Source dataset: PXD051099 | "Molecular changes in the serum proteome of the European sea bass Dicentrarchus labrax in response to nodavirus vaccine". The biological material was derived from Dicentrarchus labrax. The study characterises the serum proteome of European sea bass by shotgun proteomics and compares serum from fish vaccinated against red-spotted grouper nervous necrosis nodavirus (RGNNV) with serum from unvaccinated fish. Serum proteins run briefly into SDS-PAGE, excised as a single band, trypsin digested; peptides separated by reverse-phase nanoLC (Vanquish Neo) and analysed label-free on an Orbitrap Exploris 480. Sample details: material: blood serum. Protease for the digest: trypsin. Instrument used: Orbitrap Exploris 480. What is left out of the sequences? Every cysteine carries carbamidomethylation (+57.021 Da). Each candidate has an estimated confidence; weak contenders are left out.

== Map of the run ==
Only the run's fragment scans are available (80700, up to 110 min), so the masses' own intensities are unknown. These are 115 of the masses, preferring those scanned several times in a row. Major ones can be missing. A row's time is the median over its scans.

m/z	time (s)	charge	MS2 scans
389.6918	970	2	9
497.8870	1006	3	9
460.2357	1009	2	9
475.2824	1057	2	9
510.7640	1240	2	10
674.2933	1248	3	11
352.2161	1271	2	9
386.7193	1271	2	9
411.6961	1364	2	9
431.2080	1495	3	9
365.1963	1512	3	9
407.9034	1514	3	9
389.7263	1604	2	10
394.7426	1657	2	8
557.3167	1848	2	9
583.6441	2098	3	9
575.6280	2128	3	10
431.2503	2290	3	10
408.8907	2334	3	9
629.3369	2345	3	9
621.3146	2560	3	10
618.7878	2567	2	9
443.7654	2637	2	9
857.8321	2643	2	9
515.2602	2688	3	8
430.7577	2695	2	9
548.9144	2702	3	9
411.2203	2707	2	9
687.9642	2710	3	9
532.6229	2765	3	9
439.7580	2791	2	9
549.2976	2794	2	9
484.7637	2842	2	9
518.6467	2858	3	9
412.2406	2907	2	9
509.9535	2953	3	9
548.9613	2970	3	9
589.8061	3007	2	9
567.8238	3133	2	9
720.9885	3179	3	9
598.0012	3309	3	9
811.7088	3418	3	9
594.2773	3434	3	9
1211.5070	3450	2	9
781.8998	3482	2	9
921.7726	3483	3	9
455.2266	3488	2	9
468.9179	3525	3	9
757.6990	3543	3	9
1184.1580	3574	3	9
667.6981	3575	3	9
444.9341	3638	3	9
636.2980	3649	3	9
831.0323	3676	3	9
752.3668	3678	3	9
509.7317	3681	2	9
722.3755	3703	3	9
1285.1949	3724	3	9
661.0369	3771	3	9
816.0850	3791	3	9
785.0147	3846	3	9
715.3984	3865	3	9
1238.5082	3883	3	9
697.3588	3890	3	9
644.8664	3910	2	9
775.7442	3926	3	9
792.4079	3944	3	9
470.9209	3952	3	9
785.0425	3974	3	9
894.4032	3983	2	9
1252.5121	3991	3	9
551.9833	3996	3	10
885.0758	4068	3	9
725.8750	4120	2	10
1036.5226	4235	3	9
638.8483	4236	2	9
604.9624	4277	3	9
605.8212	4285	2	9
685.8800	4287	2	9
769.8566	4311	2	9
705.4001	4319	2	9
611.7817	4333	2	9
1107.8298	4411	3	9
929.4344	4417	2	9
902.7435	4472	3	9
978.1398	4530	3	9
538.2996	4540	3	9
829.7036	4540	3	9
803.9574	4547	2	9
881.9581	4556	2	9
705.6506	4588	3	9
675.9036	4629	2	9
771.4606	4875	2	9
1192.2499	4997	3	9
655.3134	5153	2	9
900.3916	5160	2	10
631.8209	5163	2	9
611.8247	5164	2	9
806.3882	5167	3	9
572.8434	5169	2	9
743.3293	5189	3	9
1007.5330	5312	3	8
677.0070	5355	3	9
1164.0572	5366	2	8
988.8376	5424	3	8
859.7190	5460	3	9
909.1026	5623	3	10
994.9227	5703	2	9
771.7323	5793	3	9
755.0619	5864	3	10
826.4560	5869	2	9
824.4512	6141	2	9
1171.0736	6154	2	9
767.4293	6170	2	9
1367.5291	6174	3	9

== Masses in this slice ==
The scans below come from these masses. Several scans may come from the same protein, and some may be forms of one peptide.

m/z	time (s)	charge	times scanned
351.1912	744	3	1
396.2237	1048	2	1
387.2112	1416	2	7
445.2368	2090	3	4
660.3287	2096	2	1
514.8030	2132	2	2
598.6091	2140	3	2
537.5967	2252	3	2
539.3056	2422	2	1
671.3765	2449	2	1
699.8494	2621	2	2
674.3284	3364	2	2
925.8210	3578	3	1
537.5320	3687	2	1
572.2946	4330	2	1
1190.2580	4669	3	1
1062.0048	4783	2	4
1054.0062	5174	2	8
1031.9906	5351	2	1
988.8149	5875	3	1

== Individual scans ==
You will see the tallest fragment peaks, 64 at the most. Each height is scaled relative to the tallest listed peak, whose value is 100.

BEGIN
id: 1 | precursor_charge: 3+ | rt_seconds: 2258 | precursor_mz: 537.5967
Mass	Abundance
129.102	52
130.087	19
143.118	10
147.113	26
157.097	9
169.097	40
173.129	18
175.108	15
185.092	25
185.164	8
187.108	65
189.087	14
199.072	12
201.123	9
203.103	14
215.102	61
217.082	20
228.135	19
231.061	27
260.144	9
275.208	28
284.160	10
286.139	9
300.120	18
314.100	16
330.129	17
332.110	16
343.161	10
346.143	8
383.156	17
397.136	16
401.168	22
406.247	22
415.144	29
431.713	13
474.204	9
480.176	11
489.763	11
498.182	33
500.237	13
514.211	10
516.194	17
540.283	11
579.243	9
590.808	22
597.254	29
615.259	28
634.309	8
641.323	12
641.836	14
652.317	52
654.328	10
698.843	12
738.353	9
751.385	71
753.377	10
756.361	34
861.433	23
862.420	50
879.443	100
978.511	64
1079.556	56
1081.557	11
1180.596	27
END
Peptide call: VDDAVNTTFICEVK
Assignment confidence: 70%
Alternatives: another sequence or form (30%)
What each peak is: {"y1": 147.113, "y11++": 641.323, "y12++": 698.843, "y13++": 756.361, "b2": 215.102, "b3": 330.129, "b4": 401.168, "b5": 500.237, "y1-H2O": 129.102, "y1-NH3": 130.087, "y7-NH3": 879.443, "b4-H2O": 383.156, "b6-NH3": 597.254, "a2": 187.108, "int(DAV)": 286.139}

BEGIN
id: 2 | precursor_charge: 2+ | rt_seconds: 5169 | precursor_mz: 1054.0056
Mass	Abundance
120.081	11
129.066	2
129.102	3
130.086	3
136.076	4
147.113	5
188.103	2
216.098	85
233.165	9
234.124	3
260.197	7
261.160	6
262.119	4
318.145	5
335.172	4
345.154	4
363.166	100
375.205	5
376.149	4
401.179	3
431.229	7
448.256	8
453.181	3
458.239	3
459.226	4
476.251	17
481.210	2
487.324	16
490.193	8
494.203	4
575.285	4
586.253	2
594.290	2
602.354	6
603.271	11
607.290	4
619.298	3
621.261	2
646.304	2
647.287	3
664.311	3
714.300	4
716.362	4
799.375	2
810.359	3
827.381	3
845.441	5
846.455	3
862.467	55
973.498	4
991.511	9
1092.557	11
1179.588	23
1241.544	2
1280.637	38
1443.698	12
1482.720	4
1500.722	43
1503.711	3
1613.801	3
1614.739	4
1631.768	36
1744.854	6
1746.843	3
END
Peptide call: TNFIMGYTSTEPYDNILK
Assignment confidence: 75%
Alternatives: another sequence or form (25%)
What each peak is: {"y1": 147.113, "y2": 260.197, "y4": 487.324, "y5": 602.354, "y7": 862.467, "y8": 991.511, "y9": 1092.557, "y10": 1179.588, "y11": 1280.637, "y12": 1443.698, "y13": 1500.722, "y14": 1631.768, "y15": 1744.854, "b2": 216.098, "b3": 363.166, "b4": 476.251, "b5": 607.290, "b6": 664.311, "b7": 827.381, "y1-H2O": 129.102, "y1-NH3": 130.086, "y7-NH3": 845.441, "y8-H2O": 973.498, "y13-H2O": 1482.720, "y14-NH3": 1614.739, "b3-H2O": 345.154, "b4-H2O": 458.239, "b4-NH3": 459.226, "b6-H2O": 646.304, "b6-NH3": 647.287, "a2": 188.103, "a3": 335.172, "a4": 448.256, "a7": 799.375, "int(FI-CO)": 233.165, "int(NF-CO)": 234.124, "int(FI)": 261.160, "int(NF)": 262.119, "int(NFI)": 375.205, "int(PYD)": 376.149, "int(MGYT)": 453.181, "int(PYDN)": 490.193, "int(PYDNIL)": 716.362, "imm F": 120.081, "imm Y": 136.076}

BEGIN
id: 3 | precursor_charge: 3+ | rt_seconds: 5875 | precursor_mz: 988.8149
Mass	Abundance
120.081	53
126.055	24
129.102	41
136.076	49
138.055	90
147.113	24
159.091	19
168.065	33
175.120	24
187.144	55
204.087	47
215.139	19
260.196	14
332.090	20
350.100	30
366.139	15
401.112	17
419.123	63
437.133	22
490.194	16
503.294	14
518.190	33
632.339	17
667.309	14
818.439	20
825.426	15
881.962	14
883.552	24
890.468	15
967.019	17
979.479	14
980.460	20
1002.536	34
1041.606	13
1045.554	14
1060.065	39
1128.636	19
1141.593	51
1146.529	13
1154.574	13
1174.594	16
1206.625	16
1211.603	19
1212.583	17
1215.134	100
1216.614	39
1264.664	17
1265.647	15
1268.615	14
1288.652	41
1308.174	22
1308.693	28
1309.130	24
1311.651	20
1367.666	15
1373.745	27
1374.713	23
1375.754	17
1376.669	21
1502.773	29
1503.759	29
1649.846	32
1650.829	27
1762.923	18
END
Peptide call: DSM(ox)SVFYDAGLLFESSASGTPIRQELK
Assignment confidence: 99%
Alternatives: none
What each peak is: {"y1": 147.113, "y2": 260.196, "y7": 883.552, "y9": 1041.606, "y10": 1128.636, "y13": 1373.745, "y14": 1502.773, "y15": 1649.846, "y15++": 825.426, "y16": 1762.923, "y16++": 881.962, "y18++": 967.019, "y19++": 1002.536, "y20++": 1060.065, "y21++": 1141.593, "y22++": 1215.134, "y23++": 1264.664, "y24++": 1308.174, "b3": 350.100, "b4": 437.133, "y1-H2O": 129.102, "y22-NH3++": 1206.625, "b3-H2O": 332.090, "b4-H2O": 419.123, "b5-H2O": 518.190, "imm F": 120.081, "imm Y": 136.076}

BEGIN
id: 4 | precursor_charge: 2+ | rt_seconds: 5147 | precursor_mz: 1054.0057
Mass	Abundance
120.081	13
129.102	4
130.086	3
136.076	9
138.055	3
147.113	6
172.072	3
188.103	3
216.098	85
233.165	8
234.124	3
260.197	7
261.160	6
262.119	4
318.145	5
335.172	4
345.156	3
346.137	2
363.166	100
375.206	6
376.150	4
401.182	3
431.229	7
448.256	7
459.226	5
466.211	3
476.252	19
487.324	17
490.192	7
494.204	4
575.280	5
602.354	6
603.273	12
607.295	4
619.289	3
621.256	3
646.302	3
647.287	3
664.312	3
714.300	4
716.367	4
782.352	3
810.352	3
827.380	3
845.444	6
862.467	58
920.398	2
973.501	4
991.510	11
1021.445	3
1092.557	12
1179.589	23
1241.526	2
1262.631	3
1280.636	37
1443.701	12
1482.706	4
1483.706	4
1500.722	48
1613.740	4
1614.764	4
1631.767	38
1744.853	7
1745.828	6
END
Peptide call: TNFIMGYTSTEPYDNILK
Assignment confidence: 75%
Alternatives: another sequence or form (25%)
What each peak is: {"y1": 147.113, "y2": 260.197, "y4": 487.324, "y5": 602.354, "y7": 862.467, "y8": 991.510, "y9": 1092.557, "y10": 1179.589, "y11": 1280.636, "y12": 1443.701, "y13": 1500.722, "y14": 1631.767, "y15": 1744.853, "b2": 216.098, "b3": 363.166, "b4": 476.252, "b5": 607.295, "b6": 664.312, "b7": 827.380, "y1-H2O": 129.102, "y1-NH3": 130.086, "y7-NH3": 845.444, "y8-H2O": 973.501, "y11-H2O": 1262.631, "y13-H2O": 1482.706, "y13-NH3": 1483.706, "y14-H2O": 1613.740, "b3-H2O": 345.156, "b3-NH3": 346.137, "b4-NH3": 459.226, "b6-H2O": 646.302, "b6-NH3": 647.287, "b7-NH3": 810.352, "a2": 188.103, "a3": 335.172, "a4": 448.256, "int(FI-CO)": 233.165, "int(NF-CO)": 234.124, "int(FI)": 261.160, "int(NF)": 262.119, "int(NFI)": 375.206, "int(PYD)": 376.150, "int(PYDN)": 490.192, "int(PYDNI)": 603.273, "imm F": 120.081, "imm Y": 136.076}

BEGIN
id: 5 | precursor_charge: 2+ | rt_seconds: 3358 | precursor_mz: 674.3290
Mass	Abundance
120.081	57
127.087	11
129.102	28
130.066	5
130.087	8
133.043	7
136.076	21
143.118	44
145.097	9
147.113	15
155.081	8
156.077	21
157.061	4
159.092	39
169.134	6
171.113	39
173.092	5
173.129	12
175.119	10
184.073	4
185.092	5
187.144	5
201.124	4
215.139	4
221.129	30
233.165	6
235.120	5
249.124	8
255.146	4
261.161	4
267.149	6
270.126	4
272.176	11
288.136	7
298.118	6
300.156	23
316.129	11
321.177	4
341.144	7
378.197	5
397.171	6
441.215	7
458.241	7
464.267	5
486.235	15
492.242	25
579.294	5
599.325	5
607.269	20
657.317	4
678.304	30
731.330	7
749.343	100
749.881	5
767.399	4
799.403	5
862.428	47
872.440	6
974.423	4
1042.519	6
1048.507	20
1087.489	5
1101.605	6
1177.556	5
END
Peptide call: unidentified

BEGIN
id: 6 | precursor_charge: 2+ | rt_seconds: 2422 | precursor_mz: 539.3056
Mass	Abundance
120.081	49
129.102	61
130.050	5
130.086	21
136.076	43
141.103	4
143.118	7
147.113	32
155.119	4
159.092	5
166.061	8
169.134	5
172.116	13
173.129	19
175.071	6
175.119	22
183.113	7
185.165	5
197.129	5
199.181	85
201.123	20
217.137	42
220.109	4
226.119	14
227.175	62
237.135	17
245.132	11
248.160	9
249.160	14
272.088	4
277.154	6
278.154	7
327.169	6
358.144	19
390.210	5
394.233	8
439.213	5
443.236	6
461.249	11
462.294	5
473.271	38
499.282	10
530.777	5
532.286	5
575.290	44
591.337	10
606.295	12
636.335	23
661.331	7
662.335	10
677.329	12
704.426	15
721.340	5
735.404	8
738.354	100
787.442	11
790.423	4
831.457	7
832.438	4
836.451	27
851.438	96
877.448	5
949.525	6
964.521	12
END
Peptide call: LLIYNAQSR
Assignment confidence: 99%
Alternatives: none
What each peak is: {"y1": 175.119, "y3": 390.210, "y4": 461.249, "y5": 575.290, "y6": 738.354, "y7": 851.438, "y8": 964.521, "b2": 227.175, "y4-H2O": 443.236, "a2": 199.181, "int(IY-CO)": 249.160, "int(IY)": 277.154, "imm Y": 136.076}

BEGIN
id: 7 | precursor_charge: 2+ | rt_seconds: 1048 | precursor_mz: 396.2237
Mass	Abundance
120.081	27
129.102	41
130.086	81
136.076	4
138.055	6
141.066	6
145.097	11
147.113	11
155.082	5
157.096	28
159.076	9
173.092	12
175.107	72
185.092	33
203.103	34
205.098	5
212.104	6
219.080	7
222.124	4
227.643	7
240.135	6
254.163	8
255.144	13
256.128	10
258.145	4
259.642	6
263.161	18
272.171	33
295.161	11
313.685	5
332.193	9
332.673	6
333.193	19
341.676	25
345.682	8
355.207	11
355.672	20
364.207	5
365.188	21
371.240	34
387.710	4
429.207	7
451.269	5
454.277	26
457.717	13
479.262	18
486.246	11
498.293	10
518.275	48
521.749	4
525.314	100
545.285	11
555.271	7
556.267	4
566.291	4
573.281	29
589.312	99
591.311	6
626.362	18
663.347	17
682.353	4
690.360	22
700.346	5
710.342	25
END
Peptide call: KPSFQGK
Assignment confidence: 90%
Alternatives: none
What each peak is: {"y1": 147.113, "y3": 332.193, "y4": 479.262, "y4++": 240.135, "y5": 566.291, "y6": 663.347, "y1-H2O": 129.102, "y1-NH3": 130.086, "p-NH3++": 387.710, "imm F": 120.081}
Probably mixed in: TTAM(ox)VPR (2+, m/z 396.21): b2 203.103, y2 272.171, y3 371.240, y4 518.275, y5 589.312, y6 690.360

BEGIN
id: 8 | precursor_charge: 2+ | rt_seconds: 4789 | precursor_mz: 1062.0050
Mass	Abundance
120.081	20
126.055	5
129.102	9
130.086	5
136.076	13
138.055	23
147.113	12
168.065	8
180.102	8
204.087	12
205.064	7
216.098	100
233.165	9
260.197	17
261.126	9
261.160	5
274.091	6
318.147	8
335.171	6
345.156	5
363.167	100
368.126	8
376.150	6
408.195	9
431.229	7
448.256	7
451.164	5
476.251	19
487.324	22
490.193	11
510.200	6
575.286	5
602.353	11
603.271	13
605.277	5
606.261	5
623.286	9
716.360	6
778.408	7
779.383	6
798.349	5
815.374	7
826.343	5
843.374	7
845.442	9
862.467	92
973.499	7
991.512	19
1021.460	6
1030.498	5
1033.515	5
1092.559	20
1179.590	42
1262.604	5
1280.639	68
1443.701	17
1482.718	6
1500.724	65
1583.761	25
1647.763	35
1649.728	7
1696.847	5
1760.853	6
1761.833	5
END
Peptide call: TNFIM(ox)GYTSTEPYDNILK
Assignment confidence: 75%
Alternatives: another sequence or form (25%)
What each peak is: {"y1": 147.113, "y2": 260.197, "y4": 487.324, "y5": 602.353, "y7": 862.467, "y8": 991.512, "y9": 1092.559, "y10": 1179.590, "y11": 1280.639, "y12": 1443.701, "y13": 1500.724, "y14": 1647.763, "y15": 1760.853, "b2": 216.098, "b3": 363.167, "b4": 476.251, "b5": 623.286, "b7": 843.374, "y1-H2O": 129.102, "y1-NH3": 130.086, "y7-NH3": 845.442, "y8-H2O": 973.499, "y13-H2O": 1482.718, "y14-CH4SO": 1583.761, "y14-H2O++": 815.374, "y15-CH4SO": 1696.847, "b3-H2O": 345.156, "b5-H2O": 605.277, "b5-NH3": 606.261, "b7-NH3": 826.343, "a3": 335.171, "a4": 448.256, "int(M(ox)G)": 205.064, "int(FI-CO)": 233.165, "int(IM(ox))": 261.126, "int(FI)": 261.160, "int(IM(ox)G)": 318.147, "int(M(ox)GY)": 368.126, "int(PYD)": 376.150, "int(FIM(ox))": 408.195, "int(PYDN)": 490.193, "int(PYDNIL)": 716.360, "imm F": 120.081, "imm Y": 136.076}

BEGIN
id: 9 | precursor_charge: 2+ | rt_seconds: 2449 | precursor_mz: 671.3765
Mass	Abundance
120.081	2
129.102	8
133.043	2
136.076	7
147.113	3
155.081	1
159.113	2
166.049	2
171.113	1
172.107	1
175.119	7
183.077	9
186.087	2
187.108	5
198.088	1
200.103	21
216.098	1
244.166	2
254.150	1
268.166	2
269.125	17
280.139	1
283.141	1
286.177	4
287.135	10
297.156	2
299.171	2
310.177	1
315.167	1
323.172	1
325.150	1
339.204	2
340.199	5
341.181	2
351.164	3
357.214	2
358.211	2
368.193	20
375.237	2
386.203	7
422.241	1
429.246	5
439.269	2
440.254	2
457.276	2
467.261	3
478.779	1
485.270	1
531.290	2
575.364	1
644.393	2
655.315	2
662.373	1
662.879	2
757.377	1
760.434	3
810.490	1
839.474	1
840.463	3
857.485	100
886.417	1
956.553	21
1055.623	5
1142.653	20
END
Peptide call: AQSVVPGQTVSIR
Assignment confidence: 99%
Alternatives: none
What each peak is: {"y1": 175.119, "y3": 375.237, "y7": 760.434, "y8": 857.485, "y8++": 429.246, "y9": 956.553, "y9++": 478.779, "y10": 1055.623, "y11": 1142.653, "b2": 200.103, "b3": 287.135, "b4": 386.203, "b5": 485.270, "y3-NH3": 358.211, "y4-NH3": 457.276, "y8-H2O": 839.474, "y8-NH3": 840.463, "b2-NH3": 183.077, "b3-H2O": 269.125, "b4-H2O": 368.193, "b5-H2O": 467.261, "a2": 172.107, "p-H2O++": 662.373, "int(PG)": 155.081, "int(SV-CO)": 159.113, "int(GQ)": 186.087, "int(SV)": 187.108, "int(QS-H2O)": 198.088, "int(QS)": 216.098, "int(VPG)": 254.150, "int(SVV-H2O)": 268.166, "int(PGQ)": 283.141, "int(SVV)": 286.177, "int(QSV-H2O)": 297.156, "int(QSV)": 315.167, "p-H2O++ 13C": 662.879}

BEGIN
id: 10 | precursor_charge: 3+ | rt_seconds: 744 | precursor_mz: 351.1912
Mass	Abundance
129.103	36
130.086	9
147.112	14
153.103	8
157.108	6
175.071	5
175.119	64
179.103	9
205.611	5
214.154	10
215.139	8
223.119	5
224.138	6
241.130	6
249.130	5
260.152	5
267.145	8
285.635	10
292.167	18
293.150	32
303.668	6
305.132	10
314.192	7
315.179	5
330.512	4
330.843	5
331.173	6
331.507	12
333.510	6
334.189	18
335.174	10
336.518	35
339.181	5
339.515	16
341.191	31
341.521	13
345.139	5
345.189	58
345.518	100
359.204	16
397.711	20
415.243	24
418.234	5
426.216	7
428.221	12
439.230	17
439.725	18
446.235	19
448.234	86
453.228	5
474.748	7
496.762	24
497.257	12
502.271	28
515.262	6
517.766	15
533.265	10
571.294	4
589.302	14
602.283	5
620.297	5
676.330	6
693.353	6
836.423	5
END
Peptide call: RTTSSSTRR
Assignment confidence: 99%
Alternatives: none
What each peak is: {"y1": 175.119, "y4++": 260.152, "y5++": 303.668, "y6": 693.353, "y7++": 397.711, "y8++": 448.234, "b3": 359.204, "b4": 446.235, "b5": 533.265, "b6": 620.297, "b8++": 439.230, "y1-H2O": 157.108, "y2-NH3": 314.192, "y3-NH3": 415.243, "y4-NH3": 502.271, "y5-NH3": 589.302, "y6-NH3": 676.330, "y8-NH3++": 439.725, "b2-NH3": 241.130, "b3-H2O": 341.191, "b4-H2O": 428.221, "b5-H2O": 515.262, "b6-H2O": 602.283, "p-H2O+++": 345.189, "p-NH3+++": 345.518, "int(SS)": 175.071}

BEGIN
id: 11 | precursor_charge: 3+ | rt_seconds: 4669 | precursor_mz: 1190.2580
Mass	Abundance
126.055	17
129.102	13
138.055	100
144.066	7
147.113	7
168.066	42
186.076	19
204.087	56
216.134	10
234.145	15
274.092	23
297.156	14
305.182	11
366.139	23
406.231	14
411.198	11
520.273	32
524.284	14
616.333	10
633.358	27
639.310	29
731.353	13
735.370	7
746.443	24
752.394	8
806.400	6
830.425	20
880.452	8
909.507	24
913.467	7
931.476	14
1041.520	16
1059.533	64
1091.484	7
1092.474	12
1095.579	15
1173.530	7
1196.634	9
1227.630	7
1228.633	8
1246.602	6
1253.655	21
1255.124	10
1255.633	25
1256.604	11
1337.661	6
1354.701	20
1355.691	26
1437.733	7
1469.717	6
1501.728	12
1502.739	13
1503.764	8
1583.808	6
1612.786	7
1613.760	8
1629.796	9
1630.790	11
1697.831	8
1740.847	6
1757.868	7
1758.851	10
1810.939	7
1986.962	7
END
Peptide call: no reliable match
Seems to contain ions of: SKVEATDVTQPAQNIDIQQM(ox)TGTWYLLNTASK (3+, m/z 1189.93): y1 147.113, b2 216.134, y2 234.145, y3 305.182, y4 406.231, y5 520.273, b6 616.333, y6 633.358, b7 731.353, y7 746.443, b8 830.425, y8 909.507, b9 931.476, b10 1059.533, y9 1095.579, y10 1196.634, b12 1227.630, y11 1253.655, y12 1354.701, b14 1469.717, y13 1501.728, y14 1629.796, b16 1697.831

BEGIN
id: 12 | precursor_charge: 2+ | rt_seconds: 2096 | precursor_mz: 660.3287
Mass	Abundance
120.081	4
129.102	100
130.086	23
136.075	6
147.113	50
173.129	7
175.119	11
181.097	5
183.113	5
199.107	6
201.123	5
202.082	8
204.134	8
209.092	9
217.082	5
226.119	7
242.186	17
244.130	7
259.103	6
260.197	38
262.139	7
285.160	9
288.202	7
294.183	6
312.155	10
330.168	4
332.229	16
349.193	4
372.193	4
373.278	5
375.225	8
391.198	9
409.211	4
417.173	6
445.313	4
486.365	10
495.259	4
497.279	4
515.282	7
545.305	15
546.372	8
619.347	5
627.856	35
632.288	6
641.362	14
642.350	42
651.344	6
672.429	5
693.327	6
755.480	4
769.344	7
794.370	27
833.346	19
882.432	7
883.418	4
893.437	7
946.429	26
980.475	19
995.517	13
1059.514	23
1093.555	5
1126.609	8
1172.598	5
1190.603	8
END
Peptide call: EPISVTSEQMAK
Assignment confidence: 99%
Alternatives: none
What each peak is: {"y1": 147.113, "y3": 349.193, "y6": 693.327, "y7": 794.370, "y8": 893.437, "y9": 980.475, "y10": 1093.555, "y11": 1190.603, "y1-H2O": 129.102, "y1-NH3": 130.086, "y2-NH3": 201.123, "y11-H2O": 1172.598, "b2-H2O": 209.092, "b4-H2O": 409.211, "a2": 199.107}

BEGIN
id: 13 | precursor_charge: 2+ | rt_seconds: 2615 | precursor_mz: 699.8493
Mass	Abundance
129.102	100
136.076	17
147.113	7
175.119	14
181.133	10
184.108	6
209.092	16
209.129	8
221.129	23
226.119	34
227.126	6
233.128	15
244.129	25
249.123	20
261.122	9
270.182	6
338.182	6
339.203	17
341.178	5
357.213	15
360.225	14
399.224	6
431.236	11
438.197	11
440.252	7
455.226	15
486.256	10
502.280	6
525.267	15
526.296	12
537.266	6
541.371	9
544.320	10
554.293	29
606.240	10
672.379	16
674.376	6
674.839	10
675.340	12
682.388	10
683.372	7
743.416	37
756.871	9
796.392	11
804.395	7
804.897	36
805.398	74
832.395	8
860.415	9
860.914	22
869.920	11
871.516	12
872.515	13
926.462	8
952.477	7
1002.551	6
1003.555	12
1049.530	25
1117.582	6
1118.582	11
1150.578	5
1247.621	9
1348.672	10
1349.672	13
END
Peptide call: TFTPGSTVTISCK
Assignment confidence: 90%
Alternatives: none
What each peak is: {"y1": 147.113, "y9": 952.477, "y10": 1049.530, "y10++": 525.267, "y11": 1150.578, "b2": 249.123, "y1-H2O": 129.102, "a2": 221.129}
Probably mixed in: DKLEPYTEDMKAQIQQR (3+, m/z 698.35): y1 175.119, b2 244.129, b3 357.213, y3 431.236, b4 486.256, y4 544.320, y5 672.379, y6 743.416, y7 871.516, y8 1002.551, y9 1117.582

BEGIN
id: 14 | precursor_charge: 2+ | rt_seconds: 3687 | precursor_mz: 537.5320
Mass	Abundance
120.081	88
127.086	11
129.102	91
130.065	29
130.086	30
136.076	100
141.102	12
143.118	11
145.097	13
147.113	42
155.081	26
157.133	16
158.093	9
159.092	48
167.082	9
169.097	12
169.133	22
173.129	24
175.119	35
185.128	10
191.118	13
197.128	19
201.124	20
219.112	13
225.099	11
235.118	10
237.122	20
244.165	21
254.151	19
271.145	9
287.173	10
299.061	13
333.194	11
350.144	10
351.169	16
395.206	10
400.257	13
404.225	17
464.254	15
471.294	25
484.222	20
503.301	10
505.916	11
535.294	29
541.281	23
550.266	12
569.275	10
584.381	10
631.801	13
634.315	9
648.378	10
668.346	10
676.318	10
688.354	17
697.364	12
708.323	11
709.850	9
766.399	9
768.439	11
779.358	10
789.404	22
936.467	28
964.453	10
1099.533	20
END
Peptide call: no reliable match

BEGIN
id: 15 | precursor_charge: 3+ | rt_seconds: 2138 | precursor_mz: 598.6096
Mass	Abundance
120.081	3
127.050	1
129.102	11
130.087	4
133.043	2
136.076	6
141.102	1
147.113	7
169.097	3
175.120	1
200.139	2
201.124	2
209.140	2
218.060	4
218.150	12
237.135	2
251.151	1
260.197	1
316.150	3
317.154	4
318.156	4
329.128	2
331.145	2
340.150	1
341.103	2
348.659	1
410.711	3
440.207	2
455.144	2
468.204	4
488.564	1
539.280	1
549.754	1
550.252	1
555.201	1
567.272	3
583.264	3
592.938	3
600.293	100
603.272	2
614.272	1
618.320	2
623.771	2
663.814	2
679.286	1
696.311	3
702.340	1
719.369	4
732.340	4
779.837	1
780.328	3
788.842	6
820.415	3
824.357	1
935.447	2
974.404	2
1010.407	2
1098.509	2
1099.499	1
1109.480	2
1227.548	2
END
Peptide call: no confident match

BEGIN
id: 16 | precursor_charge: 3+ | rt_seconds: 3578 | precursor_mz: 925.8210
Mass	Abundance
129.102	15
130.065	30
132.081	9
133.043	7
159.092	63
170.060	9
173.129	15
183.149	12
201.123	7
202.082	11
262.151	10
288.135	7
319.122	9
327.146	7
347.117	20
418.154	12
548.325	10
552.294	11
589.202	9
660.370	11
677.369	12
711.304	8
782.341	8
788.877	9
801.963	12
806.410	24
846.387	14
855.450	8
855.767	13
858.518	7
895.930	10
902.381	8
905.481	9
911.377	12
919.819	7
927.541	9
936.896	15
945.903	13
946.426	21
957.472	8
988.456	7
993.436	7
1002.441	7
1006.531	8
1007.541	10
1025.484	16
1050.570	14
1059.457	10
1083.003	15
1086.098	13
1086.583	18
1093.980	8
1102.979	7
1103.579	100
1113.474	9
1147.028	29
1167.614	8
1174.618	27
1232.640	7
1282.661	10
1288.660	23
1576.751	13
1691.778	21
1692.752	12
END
Peptide call: none found

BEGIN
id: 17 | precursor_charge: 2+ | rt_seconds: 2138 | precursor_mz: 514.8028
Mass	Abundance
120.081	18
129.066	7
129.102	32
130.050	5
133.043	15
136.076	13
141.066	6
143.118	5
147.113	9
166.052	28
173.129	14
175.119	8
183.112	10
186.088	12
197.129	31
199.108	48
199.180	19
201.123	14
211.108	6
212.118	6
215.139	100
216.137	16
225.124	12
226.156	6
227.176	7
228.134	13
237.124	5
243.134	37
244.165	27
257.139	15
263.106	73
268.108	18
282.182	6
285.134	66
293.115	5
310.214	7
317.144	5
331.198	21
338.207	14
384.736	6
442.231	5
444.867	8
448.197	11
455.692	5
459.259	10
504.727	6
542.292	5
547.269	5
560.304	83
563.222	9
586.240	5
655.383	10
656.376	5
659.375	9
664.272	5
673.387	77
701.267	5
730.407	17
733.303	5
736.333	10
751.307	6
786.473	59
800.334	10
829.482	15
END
Peptide call: EIILTQSPK
Assignment confidence: 99%
Alternatives: none
What each peak is: {"y1": 147.113, "y2": 244.165, "y3": 331.198, "y4": 459.259, "y5": 560.304, "y6": 673.387, "y7": 786.473, "b2": 243.134, "y1-H2O": 129.102, "y2-H2O": 226.156, "y4-NH3": 442.231, "y5-H2O": 542.292, "y6-H2O": 655.383, "y7-H2O++": 384.736, "b2-H2O": 225.124, "b3-H2O": 338.207, "a2": 215.139, "int(II-CO)": 199.180, "int(II)": 227.176, "int(TQS)": 317.144}

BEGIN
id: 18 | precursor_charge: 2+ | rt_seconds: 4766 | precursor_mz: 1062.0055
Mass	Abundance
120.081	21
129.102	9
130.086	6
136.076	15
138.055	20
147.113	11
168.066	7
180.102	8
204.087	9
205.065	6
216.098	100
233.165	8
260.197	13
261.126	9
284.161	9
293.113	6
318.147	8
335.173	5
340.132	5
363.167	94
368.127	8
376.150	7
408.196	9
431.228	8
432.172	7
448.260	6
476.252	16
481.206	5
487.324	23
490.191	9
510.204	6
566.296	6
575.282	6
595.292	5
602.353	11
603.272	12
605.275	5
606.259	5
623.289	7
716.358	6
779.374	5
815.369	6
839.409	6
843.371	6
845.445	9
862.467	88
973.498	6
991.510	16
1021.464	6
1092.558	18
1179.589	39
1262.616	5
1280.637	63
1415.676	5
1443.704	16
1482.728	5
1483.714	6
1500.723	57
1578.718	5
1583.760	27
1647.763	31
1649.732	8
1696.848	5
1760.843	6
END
Peptide call: TNFIM(ox)GYTSTEPYDNILK
Assignment confidence: 75%
Alternatives: another sequence or form (25%)
What each peak is: {"y1": 147.113, "y2": 260.197, "y4": 487.324, "y5": 602.353, "y7": 862.467, "y8": 991.510, "y9": 1092.558, "y10": 1179.589, "y11": 1280.637, "y12": 1443.704, "y13": 1500.723, "y14": 1647.763, "y15": 1760.843, "b2": 216.098, "b3": 363.167, "b4": 476.252, "b5": 623.289, "b7": 843.371, "y1-H2O": 129.102, "y1-NH3": 130.086, "y7-NH3": 845.445, "y8-H2O": 973.498, "y11-H2O": 1262.616, "y14-CH4SO": 1583.760, "y15-CH4SO": 1696.848, "b5-H2O": 605.275, "b5-NH3": 606.259, "b7-CH4SO": 779.374, "a3": 335.173, "a5": 595.292, "int(M(ox)G)": 205.065, "int(IM(ox))": 261.126, "int(IM(ox)G)": 318.147, "int(M(ox)GY)": 368.127, "int(PYD)": 376.150, "int(FIM(ox))": 408.196, "int(PYDN)": 490.191, "int(PYDNIL)": 716.358, "imm F": 120.081, "imm Y": 136.076}

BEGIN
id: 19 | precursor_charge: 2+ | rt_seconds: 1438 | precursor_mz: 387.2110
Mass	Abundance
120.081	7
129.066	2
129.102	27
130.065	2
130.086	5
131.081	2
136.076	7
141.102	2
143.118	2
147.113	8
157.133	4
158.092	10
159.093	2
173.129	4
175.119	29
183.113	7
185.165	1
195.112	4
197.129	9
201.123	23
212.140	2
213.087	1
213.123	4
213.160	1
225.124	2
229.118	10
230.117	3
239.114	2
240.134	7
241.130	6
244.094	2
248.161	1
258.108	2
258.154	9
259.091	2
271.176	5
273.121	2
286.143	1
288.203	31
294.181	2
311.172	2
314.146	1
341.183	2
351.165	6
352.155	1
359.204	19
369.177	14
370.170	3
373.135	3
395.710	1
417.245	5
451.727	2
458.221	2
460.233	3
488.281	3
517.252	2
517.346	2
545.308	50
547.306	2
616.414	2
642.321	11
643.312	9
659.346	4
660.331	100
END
Peptide call: LDGAEIR
Assignment confidence: 99%
Alternatives: none
What each peak is: {"y1": 175.119, "y2": 288.203, "y3": 417.245, "y4": 488.281, "y5": 545.308, "y6": 660.331, "b2": 229.118, "b3": 286.143, "y1-NH3": 158.092, "y2-NH3": 271.176, "y6-H2O": 642.321, "y6-NH3": 643.312, "a2": 201.123, "int(GA)": 129.066, "int(DGA)": 244.094, "int(GAE)": 258.108, "int(DGAE)": 373.135}

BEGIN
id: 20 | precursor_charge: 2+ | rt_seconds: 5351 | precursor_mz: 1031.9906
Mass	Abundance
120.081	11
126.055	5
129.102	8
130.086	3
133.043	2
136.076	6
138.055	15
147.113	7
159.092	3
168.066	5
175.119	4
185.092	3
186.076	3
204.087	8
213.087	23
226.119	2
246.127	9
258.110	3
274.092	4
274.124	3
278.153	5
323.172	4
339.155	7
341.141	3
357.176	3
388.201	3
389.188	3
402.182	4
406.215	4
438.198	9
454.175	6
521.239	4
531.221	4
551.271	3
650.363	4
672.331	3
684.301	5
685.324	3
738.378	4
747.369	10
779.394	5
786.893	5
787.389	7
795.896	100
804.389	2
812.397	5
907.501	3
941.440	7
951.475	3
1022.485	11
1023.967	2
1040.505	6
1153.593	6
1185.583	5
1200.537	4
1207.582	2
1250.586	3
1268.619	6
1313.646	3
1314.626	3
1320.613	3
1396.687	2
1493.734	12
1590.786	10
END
Peptide call: not identified

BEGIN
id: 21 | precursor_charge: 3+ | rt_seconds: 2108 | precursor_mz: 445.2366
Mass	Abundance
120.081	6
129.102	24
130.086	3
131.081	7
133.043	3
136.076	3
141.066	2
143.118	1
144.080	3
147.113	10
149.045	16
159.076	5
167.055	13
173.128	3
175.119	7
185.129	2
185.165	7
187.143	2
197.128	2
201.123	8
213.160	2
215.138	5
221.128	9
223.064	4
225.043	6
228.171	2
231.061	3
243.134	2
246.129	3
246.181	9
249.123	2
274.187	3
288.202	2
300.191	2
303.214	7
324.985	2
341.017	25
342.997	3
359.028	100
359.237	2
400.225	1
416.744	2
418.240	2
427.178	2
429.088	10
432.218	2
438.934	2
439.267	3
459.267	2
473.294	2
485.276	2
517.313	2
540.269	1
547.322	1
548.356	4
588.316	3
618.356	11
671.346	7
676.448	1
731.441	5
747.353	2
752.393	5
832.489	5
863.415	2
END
Peptide call: unknown

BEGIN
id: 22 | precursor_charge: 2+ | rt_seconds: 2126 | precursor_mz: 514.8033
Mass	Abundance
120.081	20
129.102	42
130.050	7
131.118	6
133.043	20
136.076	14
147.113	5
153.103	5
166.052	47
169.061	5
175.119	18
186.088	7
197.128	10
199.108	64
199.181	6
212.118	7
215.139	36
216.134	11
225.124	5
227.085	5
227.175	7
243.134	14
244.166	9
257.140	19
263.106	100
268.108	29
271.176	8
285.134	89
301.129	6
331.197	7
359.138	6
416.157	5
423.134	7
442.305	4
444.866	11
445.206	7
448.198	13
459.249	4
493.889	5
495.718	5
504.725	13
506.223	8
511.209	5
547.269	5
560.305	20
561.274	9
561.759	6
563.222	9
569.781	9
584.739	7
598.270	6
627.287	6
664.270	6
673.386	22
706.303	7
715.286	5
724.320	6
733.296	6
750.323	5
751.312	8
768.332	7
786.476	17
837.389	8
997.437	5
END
Same precursor as scan 17 and at about the same time. The peaks in common include scan 17's b2, y1, y2, y3, y5, y6 and y7.
Peptide call: EIILTQSPK
Assignment confidence: 99%
Alternatives: none
What each peak is: {"y1": 147.113, "y2": 244.166, "y3": 331.197, "y5": 560.305, "y6": 673.386, "y7": 786.476, "b2": 243.134, "y1-H2O": 129.102, "b2-H2O": 225.124, "a2": 215.139}

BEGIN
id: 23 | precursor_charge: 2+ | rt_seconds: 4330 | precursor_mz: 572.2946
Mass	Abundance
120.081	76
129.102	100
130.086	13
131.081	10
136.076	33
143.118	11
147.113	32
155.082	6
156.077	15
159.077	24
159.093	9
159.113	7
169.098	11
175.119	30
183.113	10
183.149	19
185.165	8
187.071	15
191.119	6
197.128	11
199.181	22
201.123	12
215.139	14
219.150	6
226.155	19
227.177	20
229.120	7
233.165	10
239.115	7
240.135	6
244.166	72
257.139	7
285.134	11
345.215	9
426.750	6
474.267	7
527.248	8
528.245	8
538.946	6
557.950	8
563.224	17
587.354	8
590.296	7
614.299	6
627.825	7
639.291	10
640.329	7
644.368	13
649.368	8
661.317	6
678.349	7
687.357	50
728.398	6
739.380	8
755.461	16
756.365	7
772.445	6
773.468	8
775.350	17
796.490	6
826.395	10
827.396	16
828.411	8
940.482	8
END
Peptide call: no confident match

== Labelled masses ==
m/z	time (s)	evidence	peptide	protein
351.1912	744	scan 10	RTTSSSTRR	KRT1 of Homo sapiens (or a close relative), a contaminant
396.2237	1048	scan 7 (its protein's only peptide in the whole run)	KPSFQGK	ttc17 (rests on one peptide)
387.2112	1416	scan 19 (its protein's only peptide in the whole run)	LDGAEIR	C-type lectin domain-containing protein (A0A8P4KKM1) (rests on one peptide)
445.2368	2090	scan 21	unknown	-
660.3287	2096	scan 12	EPISVTSEQMAK	Carbonic anhydrase (A0A8C4HQX5)
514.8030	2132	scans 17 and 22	EIILTQSPK	Ig-like domain-containing protein (A0A8C4HYR0)
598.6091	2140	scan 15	unknown	-
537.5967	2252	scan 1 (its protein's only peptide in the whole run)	VDDAVNTTFICEVK (uncertain)	pvrl2l, if the peptide is right (rests on one peptide)
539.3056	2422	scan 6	LLIYNAQSR	Ig-like domain-containing protein (A0A8C4HYR0)
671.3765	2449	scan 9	AQSVVPGQTVSIR	Ig-like domain-containing protein (A0A8C4HYR0)
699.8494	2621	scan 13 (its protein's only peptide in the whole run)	TFTPGSTVTISCK	Ig-like domain-containing protein (A0A8P4KRH8) (rests on one peptide)
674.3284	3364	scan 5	unknown	-
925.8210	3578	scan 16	unknown	-
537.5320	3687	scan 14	unknown	-
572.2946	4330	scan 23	unknown	-
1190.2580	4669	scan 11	unknown	-
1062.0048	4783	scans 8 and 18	TNFIM(ox)GYTSTEPYDNILK (uncertain)	-
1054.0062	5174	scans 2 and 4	TNFIMGYTSTEPYDNILK (uncertain)	-
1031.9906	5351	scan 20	unknown	-
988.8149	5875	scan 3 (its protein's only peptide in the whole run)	DSM(ox)SVFYDAGLLFESSASGTPIRQELK	Complement component c3-2 (F8R8R1) (rests on one peptide)

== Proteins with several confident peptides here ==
- Scans 6, 9, 17 and 22: 3 peptides of Ig-like domain-containing protein (A0A8C4HYR0). These scans cover residues 36-57 and 81-89 of its 133 residues.